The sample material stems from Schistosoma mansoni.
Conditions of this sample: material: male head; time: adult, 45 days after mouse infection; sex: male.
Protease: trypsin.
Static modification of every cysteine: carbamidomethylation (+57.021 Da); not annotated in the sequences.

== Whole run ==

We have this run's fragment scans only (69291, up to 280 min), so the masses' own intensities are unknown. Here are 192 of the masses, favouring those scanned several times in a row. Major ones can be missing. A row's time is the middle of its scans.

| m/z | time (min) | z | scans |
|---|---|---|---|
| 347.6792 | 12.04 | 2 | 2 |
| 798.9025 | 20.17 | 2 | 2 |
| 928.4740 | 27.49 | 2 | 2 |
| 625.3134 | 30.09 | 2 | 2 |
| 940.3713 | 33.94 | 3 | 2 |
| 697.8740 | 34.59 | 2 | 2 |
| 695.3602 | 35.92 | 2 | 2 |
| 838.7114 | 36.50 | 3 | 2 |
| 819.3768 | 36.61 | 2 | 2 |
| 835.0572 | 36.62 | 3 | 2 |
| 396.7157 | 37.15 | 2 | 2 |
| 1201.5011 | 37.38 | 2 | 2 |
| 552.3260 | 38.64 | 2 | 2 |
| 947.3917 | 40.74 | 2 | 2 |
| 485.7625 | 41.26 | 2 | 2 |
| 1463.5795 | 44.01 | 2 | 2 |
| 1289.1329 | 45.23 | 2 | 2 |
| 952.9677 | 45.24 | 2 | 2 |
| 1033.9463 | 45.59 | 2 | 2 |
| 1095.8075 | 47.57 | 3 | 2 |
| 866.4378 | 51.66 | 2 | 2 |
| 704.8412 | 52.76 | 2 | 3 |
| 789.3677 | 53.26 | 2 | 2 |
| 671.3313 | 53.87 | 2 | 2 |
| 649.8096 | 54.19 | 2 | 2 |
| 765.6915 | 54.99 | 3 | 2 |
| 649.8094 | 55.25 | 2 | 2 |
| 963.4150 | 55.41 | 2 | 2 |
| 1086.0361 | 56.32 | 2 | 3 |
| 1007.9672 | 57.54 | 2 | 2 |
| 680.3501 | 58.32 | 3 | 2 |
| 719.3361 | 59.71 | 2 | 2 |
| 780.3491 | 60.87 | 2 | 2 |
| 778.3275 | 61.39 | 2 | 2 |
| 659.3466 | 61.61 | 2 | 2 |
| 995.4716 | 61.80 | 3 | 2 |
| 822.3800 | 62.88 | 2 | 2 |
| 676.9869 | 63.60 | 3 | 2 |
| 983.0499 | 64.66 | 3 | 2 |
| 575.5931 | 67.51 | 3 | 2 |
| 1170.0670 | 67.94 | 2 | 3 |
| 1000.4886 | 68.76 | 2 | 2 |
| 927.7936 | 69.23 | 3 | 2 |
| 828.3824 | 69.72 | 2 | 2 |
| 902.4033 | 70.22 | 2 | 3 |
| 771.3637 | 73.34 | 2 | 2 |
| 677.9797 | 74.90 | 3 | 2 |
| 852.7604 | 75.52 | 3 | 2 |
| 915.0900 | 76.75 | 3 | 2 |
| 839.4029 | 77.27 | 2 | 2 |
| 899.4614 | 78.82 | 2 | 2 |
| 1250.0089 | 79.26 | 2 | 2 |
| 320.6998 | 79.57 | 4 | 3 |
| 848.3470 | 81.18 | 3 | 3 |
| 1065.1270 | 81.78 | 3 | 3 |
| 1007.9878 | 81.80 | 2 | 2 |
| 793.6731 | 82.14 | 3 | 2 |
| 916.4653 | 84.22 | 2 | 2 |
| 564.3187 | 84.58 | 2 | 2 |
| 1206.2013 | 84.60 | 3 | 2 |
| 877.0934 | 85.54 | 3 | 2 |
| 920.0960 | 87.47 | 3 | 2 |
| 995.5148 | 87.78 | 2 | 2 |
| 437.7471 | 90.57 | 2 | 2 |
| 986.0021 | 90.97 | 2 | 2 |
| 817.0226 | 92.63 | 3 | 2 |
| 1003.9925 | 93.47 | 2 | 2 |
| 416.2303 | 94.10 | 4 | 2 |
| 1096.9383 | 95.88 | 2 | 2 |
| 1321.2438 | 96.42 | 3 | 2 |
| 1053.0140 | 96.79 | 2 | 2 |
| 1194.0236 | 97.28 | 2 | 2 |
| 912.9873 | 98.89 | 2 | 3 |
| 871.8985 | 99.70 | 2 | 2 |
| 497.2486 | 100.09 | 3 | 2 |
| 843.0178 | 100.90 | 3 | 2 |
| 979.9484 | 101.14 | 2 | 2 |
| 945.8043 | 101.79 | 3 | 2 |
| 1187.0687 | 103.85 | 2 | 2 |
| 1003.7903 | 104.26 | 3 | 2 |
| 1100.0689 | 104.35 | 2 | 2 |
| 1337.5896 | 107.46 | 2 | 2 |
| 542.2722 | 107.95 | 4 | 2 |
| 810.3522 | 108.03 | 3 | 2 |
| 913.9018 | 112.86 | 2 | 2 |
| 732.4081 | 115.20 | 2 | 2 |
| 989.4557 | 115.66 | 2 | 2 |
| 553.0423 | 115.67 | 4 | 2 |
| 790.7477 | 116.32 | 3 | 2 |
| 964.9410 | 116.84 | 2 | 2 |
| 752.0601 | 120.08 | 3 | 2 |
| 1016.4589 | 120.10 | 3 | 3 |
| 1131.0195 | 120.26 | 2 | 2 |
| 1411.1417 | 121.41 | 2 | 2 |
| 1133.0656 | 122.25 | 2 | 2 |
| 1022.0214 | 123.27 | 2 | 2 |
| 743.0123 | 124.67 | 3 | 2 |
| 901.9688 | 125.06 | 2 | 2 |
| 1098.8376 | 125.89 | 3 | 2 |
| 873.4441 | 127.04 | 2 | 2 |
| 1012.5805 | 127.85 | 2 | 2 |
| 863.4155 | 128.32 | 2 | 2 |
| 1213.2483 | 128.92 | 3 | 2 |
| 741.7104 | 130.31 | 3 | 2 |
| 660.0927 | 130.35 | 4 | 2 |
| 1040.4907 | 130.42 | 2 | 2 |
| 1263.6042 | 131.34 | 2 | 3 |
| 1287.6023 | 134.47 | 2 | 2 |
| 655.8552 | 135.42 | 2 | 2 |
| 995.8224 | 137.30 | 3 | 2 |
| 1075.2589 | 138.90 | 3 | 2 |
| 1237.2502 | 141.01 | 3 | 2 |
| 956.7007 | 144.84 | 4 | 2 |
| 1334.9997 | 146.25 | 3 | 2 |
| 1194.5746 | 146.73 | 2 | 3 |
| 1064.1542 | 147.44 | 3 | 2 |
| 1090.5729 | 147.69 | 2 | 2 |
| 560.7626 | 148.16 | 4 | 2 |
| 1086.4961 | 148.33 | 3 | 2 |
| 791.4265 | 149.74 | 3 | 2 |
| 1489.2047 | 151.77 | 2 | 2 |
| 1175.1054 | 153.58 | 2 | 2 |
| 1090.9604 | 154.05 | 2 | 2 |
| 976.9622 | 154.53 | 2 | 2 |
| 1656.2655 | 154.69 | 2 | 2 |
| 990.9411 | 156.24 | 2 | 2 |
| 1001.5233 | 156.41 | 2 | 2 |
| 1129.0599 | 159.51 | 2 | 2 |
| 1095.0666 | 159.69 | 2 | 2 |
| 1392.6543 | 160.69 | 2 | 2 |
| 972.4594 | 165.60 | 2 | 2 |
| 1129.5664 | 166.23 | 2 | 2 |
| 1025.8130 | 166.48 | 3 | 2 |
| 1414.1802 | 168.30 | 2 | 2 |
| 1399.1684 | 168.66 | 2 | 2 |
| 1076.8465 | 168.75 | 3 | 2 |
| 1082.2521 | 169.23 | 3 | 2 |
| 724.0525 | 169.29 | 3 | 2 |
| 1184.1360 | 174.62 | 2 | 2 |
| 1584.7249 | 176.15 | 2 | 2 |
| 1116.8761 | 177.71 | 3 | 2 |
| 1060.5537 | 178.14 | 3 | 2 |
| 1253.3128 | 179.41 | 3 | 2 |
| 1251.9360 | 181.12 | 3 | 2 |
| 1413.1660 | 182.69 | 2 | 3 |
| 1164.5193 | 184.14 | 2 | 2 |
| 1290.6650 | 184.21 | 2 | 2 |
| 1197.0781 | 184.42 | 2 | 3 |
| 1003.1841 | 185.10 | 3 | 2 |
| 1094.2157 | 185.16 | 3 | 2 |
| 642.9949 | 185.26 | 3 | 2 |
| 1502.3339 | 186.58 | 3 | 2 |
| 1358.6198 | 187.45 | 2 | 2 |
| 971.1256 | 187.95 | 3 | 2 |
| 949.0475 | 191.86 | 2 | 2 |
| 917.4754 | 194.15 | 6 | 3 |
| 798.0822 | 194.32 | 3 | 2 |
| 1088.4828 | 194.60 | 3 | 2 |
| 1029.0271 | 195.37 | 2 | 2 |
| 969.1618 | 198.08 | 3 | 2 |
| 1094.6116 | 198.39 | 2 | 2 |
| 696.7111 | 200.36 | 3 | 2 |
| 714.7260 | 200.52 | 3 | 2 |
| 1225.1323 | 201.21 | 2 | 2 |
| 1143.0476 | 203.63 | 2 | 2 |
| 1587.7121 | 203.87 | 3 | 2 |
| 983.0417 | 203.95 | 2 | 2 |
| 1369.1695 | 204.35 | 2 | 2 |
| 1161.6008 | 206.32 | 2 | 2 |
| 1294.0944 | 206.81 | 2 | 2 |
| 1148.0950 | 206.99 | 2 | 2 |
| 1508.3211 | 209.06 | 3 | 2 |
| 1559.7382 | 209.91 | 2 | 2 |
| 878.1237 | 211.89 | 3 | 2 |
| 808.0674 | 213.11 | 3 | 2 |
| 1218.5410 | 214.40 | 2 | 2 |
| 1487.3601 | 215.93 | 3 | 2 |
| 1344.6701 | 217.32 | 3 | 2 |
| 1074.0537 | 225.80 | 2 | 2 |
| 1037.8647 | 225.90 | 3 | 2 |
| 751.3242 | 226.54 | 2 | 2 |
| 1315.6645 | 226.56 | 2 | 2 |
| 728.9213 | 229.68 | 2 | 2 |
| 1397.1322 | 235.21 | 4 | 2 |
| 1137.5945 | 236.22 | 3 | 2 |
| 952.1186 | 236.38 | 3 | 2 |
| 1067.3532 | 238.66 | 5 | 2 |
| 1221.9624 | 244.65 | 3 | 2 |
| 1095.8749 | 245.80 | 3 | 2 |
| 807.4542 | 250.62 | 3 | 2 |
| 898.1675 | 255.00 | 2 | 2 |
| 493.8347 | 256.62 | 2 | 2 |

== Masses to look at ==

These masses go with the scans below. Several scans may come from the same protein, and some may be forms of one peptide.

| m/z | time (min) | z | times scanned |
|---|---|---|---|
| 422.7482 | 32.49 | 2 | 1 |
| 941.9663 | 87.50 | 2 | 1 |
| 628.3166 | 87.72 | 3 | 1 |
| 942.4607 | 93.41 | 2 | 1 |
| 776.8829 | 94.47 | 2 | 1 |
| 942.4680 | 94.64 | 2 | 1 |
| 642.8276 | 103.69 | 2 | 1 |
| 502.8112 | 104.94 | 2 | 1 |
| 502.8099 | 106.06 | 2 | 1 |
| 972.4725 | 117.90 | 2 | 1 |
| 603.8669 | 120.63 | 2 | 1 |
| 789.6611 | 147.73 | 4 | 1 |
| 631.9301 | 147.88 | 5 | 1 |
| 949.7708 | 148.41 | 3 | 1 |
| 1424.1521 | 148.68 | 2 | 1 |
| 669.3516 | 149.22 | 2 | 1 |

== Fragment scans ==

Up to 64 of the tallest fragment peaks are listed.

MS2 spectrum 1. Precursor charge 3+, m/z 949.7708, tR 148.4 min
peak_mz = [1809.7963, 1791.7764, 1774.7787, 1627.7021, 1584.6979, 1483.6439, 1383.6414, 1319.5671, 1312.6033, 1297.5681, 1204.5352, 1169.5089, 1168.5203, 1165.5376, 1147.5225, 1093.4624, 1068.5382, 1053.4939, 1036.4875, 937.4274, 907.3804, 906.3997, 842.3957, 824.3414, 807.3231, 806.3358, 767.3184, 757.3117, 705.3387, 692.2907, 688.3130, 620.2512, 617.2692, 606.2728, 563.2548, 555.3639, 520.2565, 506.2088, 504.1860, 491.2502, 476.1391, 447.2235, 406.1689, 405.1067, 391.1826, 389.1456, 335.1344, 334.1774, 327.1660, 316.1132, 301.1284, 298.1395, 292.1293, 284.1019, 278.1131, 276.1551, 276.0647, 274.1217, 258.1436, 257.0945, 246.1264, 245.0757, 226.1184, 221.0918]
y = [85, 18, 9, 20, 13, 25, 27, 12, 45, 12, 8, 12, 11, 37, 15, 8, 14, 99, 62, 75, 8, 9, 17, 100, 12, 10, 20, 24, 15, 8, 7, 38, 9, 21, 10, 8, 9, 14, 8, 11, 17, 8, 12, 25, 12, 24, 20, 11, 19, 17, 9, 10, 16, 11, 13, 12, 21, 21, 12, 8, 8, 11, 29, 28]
Peptide: GYIWNYGALPQTWEDPNHVDENTK, probability 99%
Protein: Inorganic pyrophosphatase (A0A3Q0KVG2)
What each peak is:
| m/z | ion |
|---|---|
| 221.0918 | b2 |
| 246.1264 | y4^2+ |
| 292.1293 | internal YGA |
| 327.1660 | internal PQT |
| 334.1774 | b3 |
| 335.1344 | internal NYG |
| 406.1689 | internal NYGA |
| 491.2502 | y4 |
| 520.2565 | b4 |
| 563.2548 | internal PNHVD |
| 606.2728 | y5 |
| 617.2692 | b5-17 |
| 688.3130 | y6-17 |
| 705.3387 | y6 |
| 757.3117 | internal PQTWED |
| 842.3957 | y7 |
| 1036.4875 | y9-17 |
| 1053.4939 | y9 |
| 1168.5203 | y10 |
| 1297.5681 | y11 |
| 1483.6439 | y12 |
| 1584.6979 | y13 |
| 1791.7764 | y15-18 |
| 1809.7963 | y15 |

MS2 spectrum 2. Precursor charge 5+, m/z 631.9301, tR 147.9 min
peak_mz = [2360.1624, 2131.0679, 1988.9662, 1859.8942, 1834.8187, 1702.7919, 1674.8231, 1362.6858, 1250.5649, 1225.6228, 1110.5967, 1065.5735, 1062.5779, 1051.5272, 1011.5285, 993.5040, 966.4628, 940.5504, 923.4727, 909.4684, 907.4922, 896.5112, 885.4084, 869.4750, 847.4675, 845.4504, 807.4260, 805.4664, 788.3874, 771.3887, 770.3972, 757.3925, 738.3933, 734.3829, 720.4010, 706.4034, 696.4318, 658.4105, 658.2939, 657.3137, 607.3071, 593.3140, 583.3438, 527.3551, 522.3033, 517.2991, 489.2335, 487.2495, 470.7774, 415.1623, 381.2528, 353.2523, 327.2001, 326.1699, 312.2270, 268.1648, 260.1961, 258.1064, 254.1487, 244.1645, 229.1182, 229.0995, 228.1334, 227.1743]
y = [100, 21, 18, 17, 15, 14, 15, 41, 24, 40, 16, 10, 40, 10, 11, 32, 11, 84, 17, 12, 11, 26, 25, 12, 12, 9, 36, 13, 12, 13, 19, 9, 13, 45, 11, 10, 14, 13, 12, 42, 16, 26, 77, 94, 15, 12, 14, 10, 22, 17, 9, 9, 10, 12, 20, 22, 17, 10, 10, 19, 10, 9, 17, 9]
Peptide: VIVINAADPMADKLNDIHDVDTHMPGLLK, probability 90%
Protein: Inorganic pyrophosphatase (A0A3Q0KVG2)
What each peak is:
| m/z | ion |
|---|---|
| 258.1064 | internal AAD |
| 260.1961 | y2 |
| 268.1648 | internal PGL |
| 312.2270 | b3 |
| 327.2001 | internal VIN |
| 415.1623 | internal ADPM |
| 527.3551 | y5 |
| 738.3933 | y13^2+ |
| 896.5112 | y8 |
| 909.4684 | y16^2+ |
| 993.5040 | y9-18 |
| 1011.5285 | y9 |
| 1110.5967 | y10 |
| 1225.6228 | y11 |
| 1362.6858 | y12 |
| 2360.1624 | y21 |

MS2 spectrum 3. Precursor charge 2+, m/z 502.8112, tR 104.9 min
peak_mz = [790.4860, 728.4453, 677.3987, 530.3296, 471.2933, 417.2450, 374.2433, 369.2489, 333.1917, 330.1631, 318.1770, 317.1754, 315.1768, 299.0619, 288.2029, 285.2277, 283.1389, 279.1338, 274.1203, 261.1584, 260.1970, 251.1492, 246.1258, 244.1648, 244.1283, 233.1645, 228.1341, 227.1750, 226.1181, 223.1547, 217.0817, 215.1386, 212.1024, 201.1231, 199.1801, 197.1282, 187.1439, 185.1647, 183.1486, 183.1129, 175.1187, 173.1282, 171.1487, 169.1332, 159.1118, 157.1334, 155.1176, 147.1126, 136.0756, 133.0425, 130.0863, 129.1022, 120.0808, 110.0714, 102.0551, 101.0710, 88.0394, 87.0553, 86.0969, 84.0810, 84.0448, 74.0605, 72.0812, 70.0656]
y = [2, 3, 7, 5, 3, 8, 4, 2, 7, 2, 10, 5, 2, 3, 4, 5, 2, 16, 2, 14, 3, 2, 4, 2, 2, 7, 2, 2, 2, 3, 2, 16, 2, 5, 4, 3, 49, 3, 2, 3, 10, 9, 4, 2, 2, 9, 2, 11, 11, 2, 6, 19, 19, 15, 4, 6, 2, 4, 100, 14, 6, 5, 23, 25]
Peptide: TLIFLVGNK, probability 99%
Protein: Rab6, putative (A0A3Q0KTX8)
What each peak is:
| m/z | ion |
|---|---|
| 72.0812 | Imm-V |
| 74.0605 | a1 |
| 84.0810 | Imm-K-17 |
| 86.0969 | Imm-L/I |
| 87.0553 | Imm-N |
| 120.0808 | Imm-F |
| 129.1022 | y1-18 |
| 130.0863 | y1-17 |
| 147.1126 | y1 |
| 187.1439 | a2 |
| 197.1282 | b2-18 |
| 199.1801 | internal LI-28 |
| 215.1386 | b2 |
| 227.1750 | internal LI |
| 244.1283 | y2-17 |
| 261.1584 | y2 |
| 318.1770 | y3 |
| 374.2433 | internal LIF |
| 417.2450 | y4 |
| 530.3296 | y5 |
| 677.3987 | y6 |
| 790.4860 | y7 |

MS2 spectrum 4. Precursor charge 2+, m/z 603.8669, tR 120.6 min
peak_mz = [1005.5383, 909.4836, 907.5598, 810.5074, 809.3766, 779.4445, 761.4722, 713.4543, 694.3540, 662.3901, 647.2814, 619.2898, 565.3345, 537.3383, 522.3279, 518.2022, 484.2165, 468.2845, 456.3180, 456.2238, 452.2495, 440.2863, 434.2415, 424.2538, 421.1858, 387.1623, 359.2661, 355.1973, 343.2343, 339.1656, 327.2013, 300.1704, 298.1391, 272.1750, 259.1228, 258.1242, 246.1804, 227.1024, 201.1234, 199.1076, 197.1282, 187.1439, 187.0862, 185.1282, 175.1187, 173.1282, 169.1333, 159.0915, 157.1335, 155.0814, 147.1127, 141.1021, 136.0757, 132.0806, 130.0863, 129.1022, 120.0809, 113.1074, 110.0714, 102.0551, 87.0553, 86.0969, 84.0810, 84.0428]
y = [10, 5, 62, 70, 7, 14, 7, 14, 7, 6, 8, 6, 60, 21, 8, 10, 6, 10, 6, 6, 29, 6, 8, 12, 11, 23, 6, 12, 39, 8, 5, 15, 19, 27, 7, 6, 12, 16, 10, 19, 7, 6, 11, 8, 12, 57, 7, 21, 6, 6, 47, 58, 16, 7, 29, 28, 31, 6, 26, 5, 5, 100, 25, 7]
Peptide: IWPPGSIIPVK, probability 99%
Protein: Inorganic pyrophosphatase (A0A3Q0KVG2)
What each peak is:
| m/z | ion |
|---|---|
| 84.0810 | Imm-K-17 |
| 86.0969 | Imm-L/I |
| 129.1022 | y1-18 |
| 130.0863 | y1-17 |
| 147.1127 | y1 |
| 159.0915 | Imm-W |
| 246.1804 | y2 |
| 272.1750 | a2 |
| 300.1704 | b2 |
| 339.1656 | internal PPGS |
| 343.2343 | y3 |
| 355.1973 | internal PGSI |
| 452.2495 | internal PPGSI |
| 456.3180 | y4 |
| 468.2845 | internal PGSII |
| 565.3345 | internal PPGSII |
| 713.4543 | y7 |
| 810.5074 | y8 |
| 907.5598 | y9 |

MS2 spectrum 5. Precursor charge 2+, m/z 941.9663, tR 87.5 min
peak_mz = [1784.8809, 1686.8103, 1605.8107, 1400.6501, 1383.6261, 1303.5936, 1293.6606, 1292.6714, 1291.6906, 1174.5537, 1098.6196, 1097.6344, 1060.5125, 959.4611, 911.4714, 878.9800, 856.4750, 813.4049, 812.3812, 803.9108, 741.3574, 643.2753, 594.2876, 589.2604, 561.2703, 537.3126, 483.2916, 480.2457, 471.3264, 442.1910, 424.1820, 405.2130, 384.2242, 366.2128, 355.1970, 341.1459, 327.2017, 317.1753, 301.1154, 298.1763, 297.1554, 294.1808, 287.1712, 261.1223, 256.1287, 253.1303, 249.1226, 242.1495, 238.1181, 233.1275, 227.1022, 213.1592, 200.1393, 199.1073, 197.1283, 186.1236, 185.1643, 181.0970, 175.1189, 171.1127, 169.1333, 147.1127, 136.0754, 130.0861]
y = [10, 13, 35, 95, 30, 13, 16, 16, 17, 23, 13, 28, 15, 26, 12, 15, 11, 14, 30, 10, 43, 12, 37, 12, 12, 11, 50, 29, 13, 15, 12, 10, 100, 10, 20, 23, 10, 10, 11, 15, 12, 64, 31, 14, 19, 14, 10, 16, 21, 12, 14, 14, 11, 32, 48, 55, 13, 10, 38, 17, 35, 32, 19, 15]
Peptide: VPTGKPENTFAFNGEFK, probability 99%
Protein: Inorganic pyrophosphatase (A0A3Q0KVG2)
What each peak is:
| m/z | ion |
|---|---|
| 130.0861 | y1-17 |
| 147.1127 | y1 |
| 169.1333 | a2 |
| 171.1127 | internal PT-28 |
| 181.0970 | internal PT-18 |
| 186.1236 | internal GK |
| 197.1283 | b2 |
| 199.1073 | internal PT |
| 227.1022 | internal PE |
| 238.1181 | internal PTG-18 |
| 249.1226 | internal TF |
| 256.1287 | internal PTG |
| 287.1712 | internal TGK |
| 294.1808 | y2 |
| 298.1763 | b3 |
| 301.1154 | internal NGE |
| 327.2017 | a4 |
| 341.1459 | internal PEN |
| 355.1970 | b4 |
| 384.2242 | internal PTGK |
| 405.2130 | y3-18 |
| 442.1910 | internal PENT |
| 480.2457 | y4 |
| 483.2916 | b5 |
| 589.2604 | internal PENTF |
| 594.2876 | y5 |
| 741.3574 | y6 |
| 959.4611 | y8 |
| 1060.5125 | y9 |
| 1174.5537 | y10 |
| 1303.5936 | y11 |
| 1383.6261 | y12-17 |
| 1400.6501 | y12 |
| 1686.8103 | y15 |

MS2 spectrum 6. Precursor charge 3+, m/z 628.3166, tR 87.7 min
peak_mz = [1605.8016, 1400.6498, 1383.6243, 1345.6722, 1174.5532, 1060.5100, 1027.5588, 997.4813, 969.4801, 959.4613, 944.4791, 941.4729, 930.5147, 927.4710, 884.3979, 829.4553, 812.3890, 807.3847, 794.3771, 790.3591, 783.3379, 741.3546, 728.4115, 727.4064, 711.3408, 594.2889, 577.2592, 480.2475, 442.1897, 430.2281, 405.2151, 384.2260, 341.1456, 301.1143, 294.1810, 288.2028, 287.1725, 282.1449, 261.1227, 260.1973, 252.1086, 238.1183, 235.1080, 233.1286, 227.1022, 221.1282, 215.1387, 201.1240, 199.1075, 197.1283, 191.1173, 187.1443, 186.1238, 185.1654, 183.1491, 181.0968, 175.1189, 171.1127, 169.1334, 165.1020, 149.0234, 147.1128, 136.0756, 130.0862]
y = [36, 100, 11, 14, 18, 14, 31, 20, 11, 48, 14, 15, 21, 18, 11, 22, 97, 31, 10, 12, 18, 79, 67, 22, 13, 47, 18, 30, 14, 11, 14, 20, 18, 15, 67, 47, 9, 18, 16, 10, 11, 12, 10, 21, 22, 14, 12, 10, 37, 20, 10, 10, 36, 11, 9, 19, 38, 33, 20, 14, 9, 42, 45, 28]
Same neutral mass as scan 5, in a different charge state and at about the same time. The peaks in common include that scan's y2, y4, y5, y6, y8, y9, y10 and y12.
Peptide: VPTGKPENTFAFNGEFK, probability 99%
Protein: Inorganic pyrophosphatase (A0A3Q0KVG2)
What each peak is:
| m/z | ion |
|---|---|
| 130.0862 | y1-17 |
| 147.1128 | y1 |
| 169.1334 | a2 |
| 171.1127 | internal PT-28 |
| 181.0968 | internal PT-18 |
| 186.1238 | internal GK |
| 197.1283 | b2 |
| 199.1075 | internal PT |
| 227.1022 | internal PE |
| 287.1725 | internal TGK |
| 294.1810 | y2 |
| 301.1143 | internal NGE |
| 341.1456 | internal PEN |
| 384.2260 | internal PTGK |
| 405.2151 | y3-18 |
| 442.1897 | internal PENT |
| 480.2475 | y4 |
| 577.2592 | y5-17 |
| 594.2889 | y5 |
| 741.3546 | y6 |
| 794.3771 | y7-18 |
| 812.3890 | y7 |
| 959.4613 | y8 |
| 1060.5100 | y9 |
| 1174.5532 | y10 |
| 1383.6243 | y12-17 |
| 1400.6498 | y12 |

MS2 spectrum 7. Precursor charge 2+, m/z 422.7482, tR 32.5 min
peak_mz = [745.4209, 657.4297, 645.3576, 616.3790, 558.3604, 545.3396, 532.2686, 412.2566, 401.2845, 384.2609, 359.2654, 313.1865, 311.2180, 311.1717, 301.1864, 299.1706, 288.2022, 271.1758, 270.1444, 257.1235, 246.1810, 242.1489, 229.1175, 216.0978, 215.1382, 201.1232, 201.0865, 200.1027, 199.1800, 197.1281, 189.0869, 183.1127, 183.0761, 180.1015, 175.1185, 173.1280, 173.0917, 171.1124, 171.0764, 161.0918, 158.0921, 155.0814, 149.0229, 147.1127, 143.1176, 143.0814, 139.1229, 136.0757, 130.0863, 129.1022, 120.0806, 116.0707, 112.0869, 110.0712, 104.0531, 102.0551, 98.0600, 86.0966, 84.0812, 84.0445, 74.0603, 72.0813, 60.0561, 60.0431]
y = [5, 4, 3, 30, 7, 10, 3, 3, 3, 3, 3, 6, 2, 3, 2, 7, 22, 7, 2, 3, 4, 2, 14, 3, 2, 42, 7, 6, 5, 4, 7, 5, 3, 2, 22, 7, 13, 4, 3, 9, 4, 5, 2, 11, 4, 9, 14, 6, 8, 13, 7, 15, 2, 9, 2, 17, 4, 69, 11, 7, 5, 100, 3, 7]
Peptide: VEAGSIIR, probability 99%
Protein: Inorganic pyrophosphatase (A0A3Q0KVG2)
What each peak is:
| m/z | ion |
|---|---|
| 60.0431 | Imm-S |
| 72.0813 | Imm-V |
| 84.0445 | Imm-E-18 |
| 86.0966 | Imm-L/I |
| 102.0551 | Imm-E |
| 112.0869 | Imm-R-17 |
| 158.0921 | y1-17 |
| 173.0917 | internal EA-28 |
| 175.1185 | y1 |
| 183.0761 | internal EA-18 |
| 201.0865 | internal EA |
| 201.1232 | a2 |
| 216.0978 | internal AGS |
| 229.1175 | b2 |
| 271.1758 | y2-17 |
| 288.2022 | y2 |
| 384.2609 | y3-17 |
| 401.2845 | y3 |
| 545.3396 | y5 |
| 616.3790 | y6 |
| 745.4209 | y7 |

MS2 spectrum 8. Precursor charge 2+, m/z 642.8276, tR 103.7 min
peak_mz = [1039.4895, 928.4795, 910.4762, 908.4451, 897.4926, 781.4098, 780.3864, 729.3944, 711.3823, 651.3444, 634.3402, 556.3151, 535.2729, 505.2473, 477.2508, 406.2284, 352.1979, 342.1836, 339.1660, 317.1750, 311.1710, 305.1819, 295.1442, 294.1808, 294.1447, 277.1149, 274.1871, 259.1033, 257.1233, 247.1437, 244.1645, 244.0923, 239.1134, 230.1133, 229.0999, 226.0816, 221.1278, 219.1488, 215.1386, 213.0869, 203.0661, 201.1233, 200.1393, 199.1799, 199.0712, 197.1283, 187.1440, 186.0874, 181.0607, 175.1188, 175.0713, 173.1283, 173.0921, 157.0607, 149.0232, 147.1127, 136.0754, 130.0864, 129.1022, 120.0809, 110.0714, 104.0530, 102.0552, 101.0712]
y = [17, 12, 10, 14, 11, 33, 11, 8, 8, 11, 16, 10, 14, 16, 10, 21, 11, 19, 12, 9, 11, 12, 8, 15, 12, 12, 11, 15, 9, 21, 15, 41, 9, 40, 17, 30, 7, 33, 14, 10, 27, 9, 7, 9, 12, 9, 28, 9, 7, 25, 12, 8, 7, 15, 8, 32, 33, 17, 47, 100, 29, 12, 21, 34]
Peptide: ENLFFVETSAK, probability 99%
Protein: Rab6, putative (A0A3Q0KTX8)
What each peak is:
| m/z | ion |
|---|---|
| 102.0552 | a1 |
| 120.0809 | Imm-F |
| 129.1022 | y1-18 |
| 130.0864 | y1-17 |
| 147.1127 | y1 |
| 200.1393 | y2-18 |
| 201.1233 | y2-17 |
| 226.0816 | b2-18 |
| 244.0923 | b2 |
| 305.1819 | y3 |
| 339.1660 | b3-18 |
| 406.2284 | y4 |
| 535.2729 | y5 |
| 634.3402 | y6 |
| 781.4098 | y7 |
| 910.4762 | y8-18 |
| 928.4795 | y8 |

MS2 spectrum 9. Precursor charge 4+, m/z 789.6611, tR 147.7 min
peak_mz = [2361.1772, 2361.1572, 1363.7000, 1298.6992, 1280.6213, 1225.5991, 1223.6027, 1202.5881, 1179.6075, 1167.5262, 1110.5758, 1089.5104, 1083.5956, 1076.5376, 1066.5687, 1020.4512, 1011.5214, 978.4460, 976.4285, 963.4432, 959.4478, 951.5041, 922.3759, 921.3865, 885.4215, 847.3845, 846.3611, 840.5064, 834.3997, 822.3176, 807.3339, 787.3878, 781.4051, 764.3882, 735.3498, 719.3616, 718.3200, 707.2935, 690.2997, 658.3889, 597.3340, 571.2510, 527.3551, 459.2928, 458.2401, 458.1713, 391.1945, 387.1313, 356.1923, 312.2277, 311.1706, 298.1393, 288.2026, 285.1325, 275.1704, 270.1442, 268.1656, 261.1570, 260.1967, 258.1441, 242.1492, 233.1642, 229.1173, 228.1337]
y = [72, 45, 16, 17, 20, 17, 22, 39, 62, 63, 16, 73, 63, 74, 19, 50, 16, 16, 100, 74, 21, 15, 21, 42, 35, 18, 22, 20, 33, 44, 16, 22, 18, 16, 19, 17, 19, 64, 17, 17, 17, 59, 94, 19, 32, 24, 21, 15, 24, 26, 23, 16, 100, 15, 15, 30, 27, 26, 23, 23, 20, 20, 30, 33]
Same neutral mass as scan 2, at another charge and at about the same time. The peaks in common include scan 2's b3, y2, y5, y9 and y10.
Peptide: VIVINAADPMADKLNDIHDVDTHMPGLLK, probability 90%
Protein: Inorganic pyrophosphatase (A0A3Q0KVG2)
What each peak is:
| m/z | ion |
|---|---|
| 260.1967 | y2 |
| 312.2277 | b3 |
| 527.3551 | y5 |
| 658.3889 | y6 |
| 787.3878 | y21^3+ |
| 1011.5214 | y9 |
| 1110.5758 | y10 |
| 2361.1772 | b22 |

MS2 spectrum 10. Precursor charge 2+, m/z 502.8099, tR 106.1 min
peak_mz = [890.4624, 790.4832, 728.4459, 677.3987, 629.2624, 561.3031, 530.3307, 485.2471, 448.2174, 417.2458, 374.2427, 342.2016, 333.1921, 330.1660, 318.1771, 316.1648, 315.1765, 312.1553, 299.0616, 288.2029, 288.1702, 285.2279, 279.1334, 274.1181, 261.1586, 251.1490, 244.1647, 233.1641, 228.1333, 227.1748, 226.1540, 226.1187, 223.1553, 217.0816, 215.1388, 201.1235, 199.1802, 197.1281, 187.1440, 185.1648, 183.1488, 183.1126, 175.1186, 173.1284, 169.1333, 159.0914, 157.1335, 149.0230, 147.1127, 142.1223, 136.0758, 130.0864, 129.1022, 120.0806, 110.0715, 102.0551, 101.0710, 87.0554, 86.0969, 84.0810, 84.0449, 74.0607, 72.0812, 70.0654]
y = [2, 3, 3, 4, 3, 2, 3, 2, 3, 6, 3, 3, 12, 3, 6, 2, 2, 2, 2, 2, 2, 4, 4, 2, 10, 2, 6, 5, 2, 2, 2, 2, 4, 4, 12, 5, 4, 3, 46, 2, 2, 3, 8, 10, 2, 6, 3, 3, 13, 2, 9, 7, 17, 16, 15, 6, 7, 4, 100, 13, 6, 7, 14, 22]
Same precursor as scan 3. Shared peaks include scan 3's b2, y1, y2, y3, y4, y5, y6 and y7.
Peptide: TLIFLVGNK, probability 99%
Protein: Rab6, putative (A0A3Q0KTX8)
What each peak is:
| m/z | ion |
|---|---|
| 72.0812 | Imm-V |
| 74.0607 | a1 |
| 84.0810 | Imm-K-17 |
| 86.0969 | Imm-L/I |
| 87.0554 | Imm-N |
| 120.0806 | Imm-F |
| 129.1022 | y1-18 |
| 130.0864 | y1-17 |
| 147.1127 | y1 |
| 187.1440 | a2 |
| 197.1281 | b2-18 |
| 199.1802 | internal LI-28 |
| 215.1388 | b2 |
| 227.1748 | internal LI |
| 261.1586 | y2 |
| 318.1771 | y3 |
| 374.2427 | internal LIF |
| 417.2458 | y4 |
| 530.3307 | y5 |
| 677.3987 | y6 |
| 790.4832 | y7 |

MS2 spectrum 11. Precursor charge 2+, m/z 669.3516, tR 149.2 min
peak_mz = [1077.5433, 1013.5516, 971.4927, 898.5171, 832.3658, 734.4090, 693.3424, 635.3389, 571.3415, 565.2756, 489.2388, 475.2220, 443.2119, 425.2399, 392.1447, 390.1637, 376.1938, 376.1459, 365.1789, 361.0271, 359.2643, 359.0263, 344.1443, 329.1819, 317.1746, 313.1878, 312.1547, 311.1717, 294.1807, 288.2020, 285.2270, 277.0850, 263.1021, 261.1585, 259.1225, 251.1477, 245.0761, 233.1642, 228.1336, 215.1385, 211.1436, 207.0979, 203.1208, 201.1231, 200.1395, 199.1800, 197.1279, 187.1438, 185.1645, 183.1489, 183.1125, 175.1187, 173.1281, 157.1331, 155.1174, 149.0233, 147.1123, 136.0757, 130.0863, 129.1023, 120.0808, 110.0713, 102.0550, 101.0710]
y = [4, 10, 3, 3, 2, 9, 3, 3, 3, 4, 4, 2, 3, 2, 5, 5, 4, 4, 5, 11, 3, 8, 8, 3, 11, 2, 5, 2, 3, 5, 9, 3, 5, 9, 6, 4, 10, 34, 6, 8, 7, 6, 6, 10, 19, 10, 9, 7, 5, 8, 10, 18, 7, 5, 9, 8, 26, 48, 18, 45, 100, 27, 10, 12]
Peptide: LFDEVVM(ox)EIVK, probability 99%
Protein: Rab6, putative (A0A3Q0KTX8)
What each peak is:
| m/z | ion |
|---|---|
| 102.0550 | Imm-E |
| 120.0808 | Imm-F |
| 129.1023 | y1-18 |
| 130.0863 | y1-17 |
| 147.1123 | y1 |
| 233.1642 | a2 |
| 261.1585 | b2 |
| 344.1443 | internal DEV |
| 359.2643 | y3 |
| 392.1447 | internal FDE |
| 443.2119 | internal DEVV |
| 475.2220 | internal EVVM(ox) |
| 489.2388 | internal VM(ox)EI |
| 571.3415 | y5-64 |
| 635.3389 | y5 |
| 734.4090 | y6 |
| 898.5171 | y8-64 |
| 1013.5516 | y9-64 |
| 1077.5433 | y9 |

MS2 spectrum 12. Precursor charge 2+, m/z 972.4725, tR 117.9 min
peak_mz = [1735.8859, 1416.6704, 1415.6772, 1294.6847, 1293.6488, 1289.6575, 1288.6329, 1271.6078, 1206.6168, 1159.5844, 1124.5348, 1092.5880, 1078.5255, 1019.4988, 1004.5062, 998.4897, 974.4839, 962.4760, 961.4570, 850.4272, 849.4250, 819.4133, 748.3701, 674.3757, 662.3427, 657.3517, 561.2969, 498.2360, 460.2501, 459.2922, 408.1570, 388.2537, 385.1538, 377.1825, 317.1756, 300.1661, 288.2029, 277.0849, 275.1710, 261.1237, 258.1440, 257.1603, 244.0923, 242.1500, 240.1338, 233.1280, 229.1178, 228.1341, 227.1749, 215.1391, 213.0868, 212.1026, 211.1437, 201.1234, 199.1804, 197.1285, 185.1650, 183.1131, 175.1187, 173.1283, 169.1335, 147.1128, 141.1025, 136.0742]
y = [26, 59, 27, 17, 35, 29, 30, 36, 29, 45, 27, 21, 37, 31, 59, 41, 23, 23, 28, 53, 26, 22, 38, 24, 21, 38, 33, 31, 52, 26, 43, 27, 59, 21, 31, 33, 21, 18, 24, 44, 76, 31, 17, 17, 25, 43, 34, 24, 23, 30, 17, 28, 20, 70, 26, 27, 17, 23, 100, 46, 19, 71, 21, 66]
Peptide: GSPYM(ox)VSKEDFLDALQK, probability 99%
Protein: Inorganic pyrophosphatase (A0A3Q0KVG2)
What each peak is:
| m/z | ion |
|---|---|
| 136.0742 | Imm-Y |
| 147.1128 | y1 |
| 257.1603 | y2-18 |
| 258.1440 | y2-17 |
| 275.1710 | y2 |
| 388.2537 | y3 |
| 459.2922 | y4 |
| 498.2360 | b9^2+ |
| 1078.5255 | y9 |
| 1206.6168 | y10 |
| 1293.6488 | y11 |
| 1735.8859 | y15-64 |

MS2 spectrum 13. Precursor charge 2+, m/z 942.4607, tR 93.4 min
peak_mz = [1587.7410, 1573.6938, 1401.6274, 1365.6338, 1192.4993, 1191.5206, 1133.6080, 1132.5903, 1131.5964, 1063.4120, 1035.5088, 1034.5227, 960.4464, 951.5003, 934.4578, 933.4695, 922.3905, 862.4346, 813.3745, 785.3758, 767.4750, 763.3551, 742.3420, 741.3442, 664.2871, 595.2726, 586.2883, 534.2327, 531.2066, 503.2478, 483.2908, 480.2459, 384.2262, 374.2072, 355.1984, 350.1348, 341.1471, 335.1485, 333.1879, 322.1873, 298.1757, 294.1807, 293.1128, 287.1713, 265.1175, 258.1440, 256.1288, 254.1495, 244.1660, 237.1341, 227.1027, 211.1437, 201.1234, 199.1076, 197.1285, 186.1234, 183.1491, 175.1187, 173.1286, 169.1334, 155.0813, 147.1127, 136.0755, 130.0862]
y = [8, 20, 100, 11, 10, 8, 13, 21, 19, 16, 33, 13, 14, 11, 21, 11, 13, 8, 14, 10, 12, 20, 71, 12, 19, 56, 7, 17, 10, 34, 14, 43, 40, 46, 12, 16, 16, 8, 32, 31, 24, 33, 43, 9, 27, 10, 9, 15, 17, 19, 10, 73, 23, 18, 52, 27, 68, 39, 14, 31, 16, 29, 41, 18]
Compared with scan 6, this peptide measures about 0.98 Da heavier. The peaks in common include scan 6's b2, y1, y2 and y4. Shifted by that mass: scan 6's y5 to 595.2726, y6 to 742.3420, y7 to 813.3745, y8 to 960.4464, y12 to 1401.6274.
Peptide: VPTGKPENTFAFN(deam)GEFK, probability 99%
Protein: Inorganic pyrophosphatase (A0A3Q0KVG2)
What each peak is:
| m/z | ion |
|---|---|
| 130.0862 | y1-17 |
| 147.1127 | y1 |
| 169.1334 | a2 |
| 197.1285 | b2 |
| 256.1288 | internal PTG |
| 287.1713 | internal TGK |
| 294.1807 | y2 |
| 298.1757 | b3 |
| 341.1471 | internal PEN |
| 355.1984 | b4 |
| 384.2262 | internal PTGK |
| 480.2459 | y4 |
| 483.2908 | b5 |
| 595.2726 | y5 |
| 742.3420 | y6 |
| 813.3745 | y7 |
| 960.4464 | y8 |
| 1401.6274 | y12 |

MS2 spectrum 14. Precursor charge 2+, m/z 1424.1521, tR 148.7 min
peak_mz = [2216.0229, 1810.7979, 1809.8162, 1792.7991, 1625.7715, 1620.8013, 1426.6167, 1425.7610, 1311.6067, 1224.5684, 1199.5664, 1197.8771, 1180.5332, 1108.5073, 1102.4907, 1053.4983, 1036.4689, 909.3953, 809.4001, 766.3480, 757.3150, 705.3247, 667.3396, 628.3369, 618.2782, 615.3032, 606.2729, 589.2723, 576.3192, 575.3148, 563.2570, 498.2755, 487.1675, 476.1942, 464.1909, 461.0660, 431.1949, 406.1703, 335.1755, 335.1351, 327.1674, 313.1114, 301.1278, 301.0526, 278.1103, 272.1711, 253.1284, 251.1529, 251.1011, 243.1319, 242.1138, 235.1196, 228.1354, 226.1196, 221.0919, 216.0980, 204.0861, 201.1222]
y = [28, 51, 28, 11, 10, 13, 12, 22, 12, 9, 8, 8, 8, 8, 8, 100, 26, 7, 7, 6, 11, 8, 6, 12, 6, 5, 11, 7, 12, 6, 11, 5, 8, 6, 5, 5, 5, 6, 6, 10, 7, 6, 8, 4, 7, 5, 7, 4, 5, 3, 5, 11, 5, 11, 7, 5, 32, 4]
The same neutral mass as scan 1, in a different charge state and at about the same time. The peaks in common include scan 1's b2, y5, y9 and y15.
Peptide: GYIWNYGALPQTWEDPNHVDENTK, probability 60%; alternatively anything else, probability 40%
Protein: Inorganic pyrophosphatase (A0A3Q0KVG2), if the peptide is right
What each peak is:
| m/z | ion |
|---|---|
| 221.0919 | b2 |
| 327.1674 | internal PQT |
| 335.1351 | internal NYG |
| 406.1703 | internal NYGA |
| 464.1909 | internal WNY |
| 563.2570 | internal PNHVD |
| 606.2729 | y5 |
| 757.3150 | internal PQTWED |
| 1036.4689 | y9-17 |
| 1053.4983 | y9 |
| 1792.7991 | y15-17 |
| 1809.8162 | y15 |

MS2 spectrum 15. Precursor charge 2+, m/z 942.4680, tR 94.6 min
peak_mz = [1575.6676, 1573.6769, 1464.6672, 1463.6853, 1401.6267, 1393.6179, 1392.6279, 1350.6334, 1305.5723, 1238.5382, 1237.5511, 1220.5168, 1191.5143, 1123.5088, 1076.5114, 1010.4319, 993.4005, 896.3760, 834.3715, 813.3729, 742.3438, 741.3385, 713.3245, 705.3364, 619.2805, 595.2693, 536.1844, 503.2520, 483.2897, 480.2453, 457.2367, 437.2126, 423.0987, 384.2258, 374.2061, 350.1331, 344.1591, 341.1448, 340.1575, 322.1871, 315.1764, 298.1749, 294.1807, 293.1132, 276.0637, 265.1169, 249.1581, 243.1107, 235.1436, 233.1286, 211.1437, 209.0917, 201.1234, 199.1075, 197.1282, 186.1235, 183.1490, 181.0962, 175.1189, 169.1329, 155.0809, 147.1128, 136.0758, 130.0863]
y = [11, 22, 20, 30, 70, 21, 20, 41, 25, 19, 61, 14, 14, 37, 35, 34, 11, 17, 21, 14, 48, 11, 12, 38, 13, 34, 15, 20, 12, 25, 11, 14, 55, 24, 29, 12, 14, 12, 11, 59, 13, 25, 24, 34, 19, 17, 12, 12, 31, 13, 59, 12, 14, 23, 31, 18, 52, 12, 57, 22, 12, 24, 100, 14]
Same precursor as scan 13. The peaks in common include scan 13's b5, y1, y2, y4, y5, y6, y7 and y12.
Peptide: VPTGKPENTFAFN(deam)GEFK, probability 99%
Protein: Inorganic pyrophosphatase (A0A3Q0KVG2)
What each peak is:
| m/z | ion |
|---|---|
| 130.0863 | y1-17 |
| 147.1128 | y1 |
| 169.1329 | a2 |
| 197.1282 | b2 |
| 294.1807 | y2 |
| 298.1749 | b3 |
| 341.1448 | internal PEN |
| 384.2258 | internal PTGK |
| 480.2453 | y4 |
| 483.2897 | b5 |
| 595.2693 | y5 |
| 742.3438 | y6 |
| 813.3729 | y7 |
| 1401.6267 | y12 |

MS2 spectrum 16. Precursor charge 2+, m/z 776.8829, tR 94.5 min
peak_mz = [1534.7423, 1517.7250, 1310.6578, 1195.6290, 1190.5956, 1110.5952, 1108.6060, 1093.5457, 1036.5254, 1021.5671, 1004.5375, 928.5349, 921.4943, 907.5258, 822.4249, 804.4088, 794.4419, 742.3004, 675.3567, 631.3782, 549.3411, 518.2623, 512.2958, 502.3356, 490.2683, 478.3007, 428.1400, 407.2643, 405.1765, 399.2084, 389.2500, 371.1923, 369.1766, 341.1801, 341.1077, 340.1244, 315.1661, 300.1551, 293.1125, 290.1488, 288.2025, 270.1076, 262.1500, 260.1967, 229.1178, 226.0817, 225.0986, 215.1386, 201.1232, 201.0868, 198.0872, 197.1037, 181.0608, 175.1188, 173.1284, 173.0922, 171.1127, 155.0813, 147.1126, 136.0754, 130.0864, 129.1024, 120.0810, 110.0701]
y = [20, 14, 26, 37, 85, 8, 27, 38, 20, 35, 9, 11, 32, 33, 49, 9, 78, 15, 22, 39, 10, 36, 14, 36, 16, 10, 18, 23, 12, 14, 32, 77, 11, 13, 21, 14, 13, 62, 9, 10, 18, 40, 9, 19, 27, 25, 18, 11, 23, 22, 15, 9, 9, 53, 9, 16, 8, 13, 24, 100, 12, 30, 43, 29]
Peptide: QNDSSNLYEITIR, probability 99%
Protein: Tegumental antigen (SmTAL10, G4VRC7)
What each peak is:
| m/z | ion |
|---|---|
| 136.0754 | Imm-Y |
| 175.1188 | y1 |
| 225.0986 | b2-18 |
| 226.0817 | b2-17 |
| 288.2025 | y2 |
| 315.1661 | internal SNL |
| 340.1244 | b3-18 |
| 341.1077 | b3-17 |
| 389.2500 | y3 |
| 428.1400 | b4-17 |
| 502.3356 | y4 |
| 631.3782 | y5 |
| 742.3004 | b7-17 |
| 794.4419 | y6 |
| 907.5258 | y7 |
| 1004.5375 | y8-17 |
| 1021.5671 | y8 |
| 1108.6060 | y9 |
| 1195.6290 | y10 |
| 1310.6578 | y11 |

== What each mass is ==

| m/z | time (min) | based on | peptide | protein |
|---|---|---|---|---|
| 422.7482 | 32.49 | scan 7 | VEAGSIIR | Inorganic pyrophosphatase (A0A3Q0KVG2) |
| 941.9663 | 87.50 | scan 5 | VPTGKPENTFAFNGEFK | Inorganic pyrophosphatase (A0A3Q0KVG2) |
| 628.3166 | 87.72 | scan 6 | VPTGKPENTFAFNGEFK | Inorganic pyrophosphatase (A0A3Q0KVG2) |
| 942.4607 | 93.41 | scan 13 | VPTGKPENTFAFN(deam)GEFK | Inorganic pyrophosphatase (A0A3Q0KVG2) |
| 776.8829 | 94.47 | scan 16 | QNDSSNLYEITIR | SmTAL10 |
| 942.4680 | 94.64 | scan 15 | VPTGKPENTFAFN(deam)GEFK | Inorganic pyrophosphatase (A0A3Q0KVG2) |
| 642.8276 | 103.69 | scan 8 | ENLFFVETSAK | Rab6, putative (A0A3Q0KTX8) |
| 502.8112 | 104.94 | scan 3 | TLIFLVGNK | Rab6, putative (A0A3Q0KTX8) |
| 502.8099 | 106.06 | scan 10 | TLIFLVGNK | Rab6, putative (A0A3Q0KTX8) |
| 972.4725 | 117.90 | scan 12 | GSPYM(ox)VSKEDFLDALQK | Inorganic pyrophosphatase (A0A3Q0KVG2) |
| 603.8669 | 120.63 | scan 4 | IWPPGSIIPVK | Inorganic pyrophosphatase (A0A3Q0KVG2) |
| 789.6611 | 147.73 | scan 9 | VIVINAADPMADKLNDIHDVDTHMPGLLK | Inorganic pyrophosphatase (A0A3Q0KVG2) |
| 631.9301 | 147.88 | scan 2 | VIVINAADPMADKLNDIHDVDTHMPGLLK | Inorganic pyrophosphatase (A0A3Q0KVG2) |
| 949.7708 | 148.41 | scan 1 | GYIWNYGALPQTWEDPNHVDENTK | Inorganic pyrophosphatase (A0A3Q0KVG2) |
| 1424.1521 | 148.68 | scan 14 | GYIWNYGALPQTWEDPNHVDENTK (uncertain) | Inorganic pyrophosphatase (A0A3Q0KVG2), if the peptide is right |
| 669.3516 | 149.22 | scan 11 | LFDEVVM(ox)EIVK | Rab6, putative (A0A3Q0KTX8) |

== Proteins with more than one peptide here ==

- Scans 1, 2, 4, 5, 6, 7, 9, 12, 13 and 15: 6 peptides of Inorganic pyrophosphatase (A0A3Q0KVG2). These scans cover residues 106-129, 146-156, 173-201, 212-228, 252-259 and 266-282 of its 307 residues. Scan 14 may belong here too.
- Scans 3, 8, 10 and 11: 3 peptides of Rab6, putative (A0A3Q0KTX8). These scans cover residues 119-127, 148-158 and 166-176 of its 205 residues.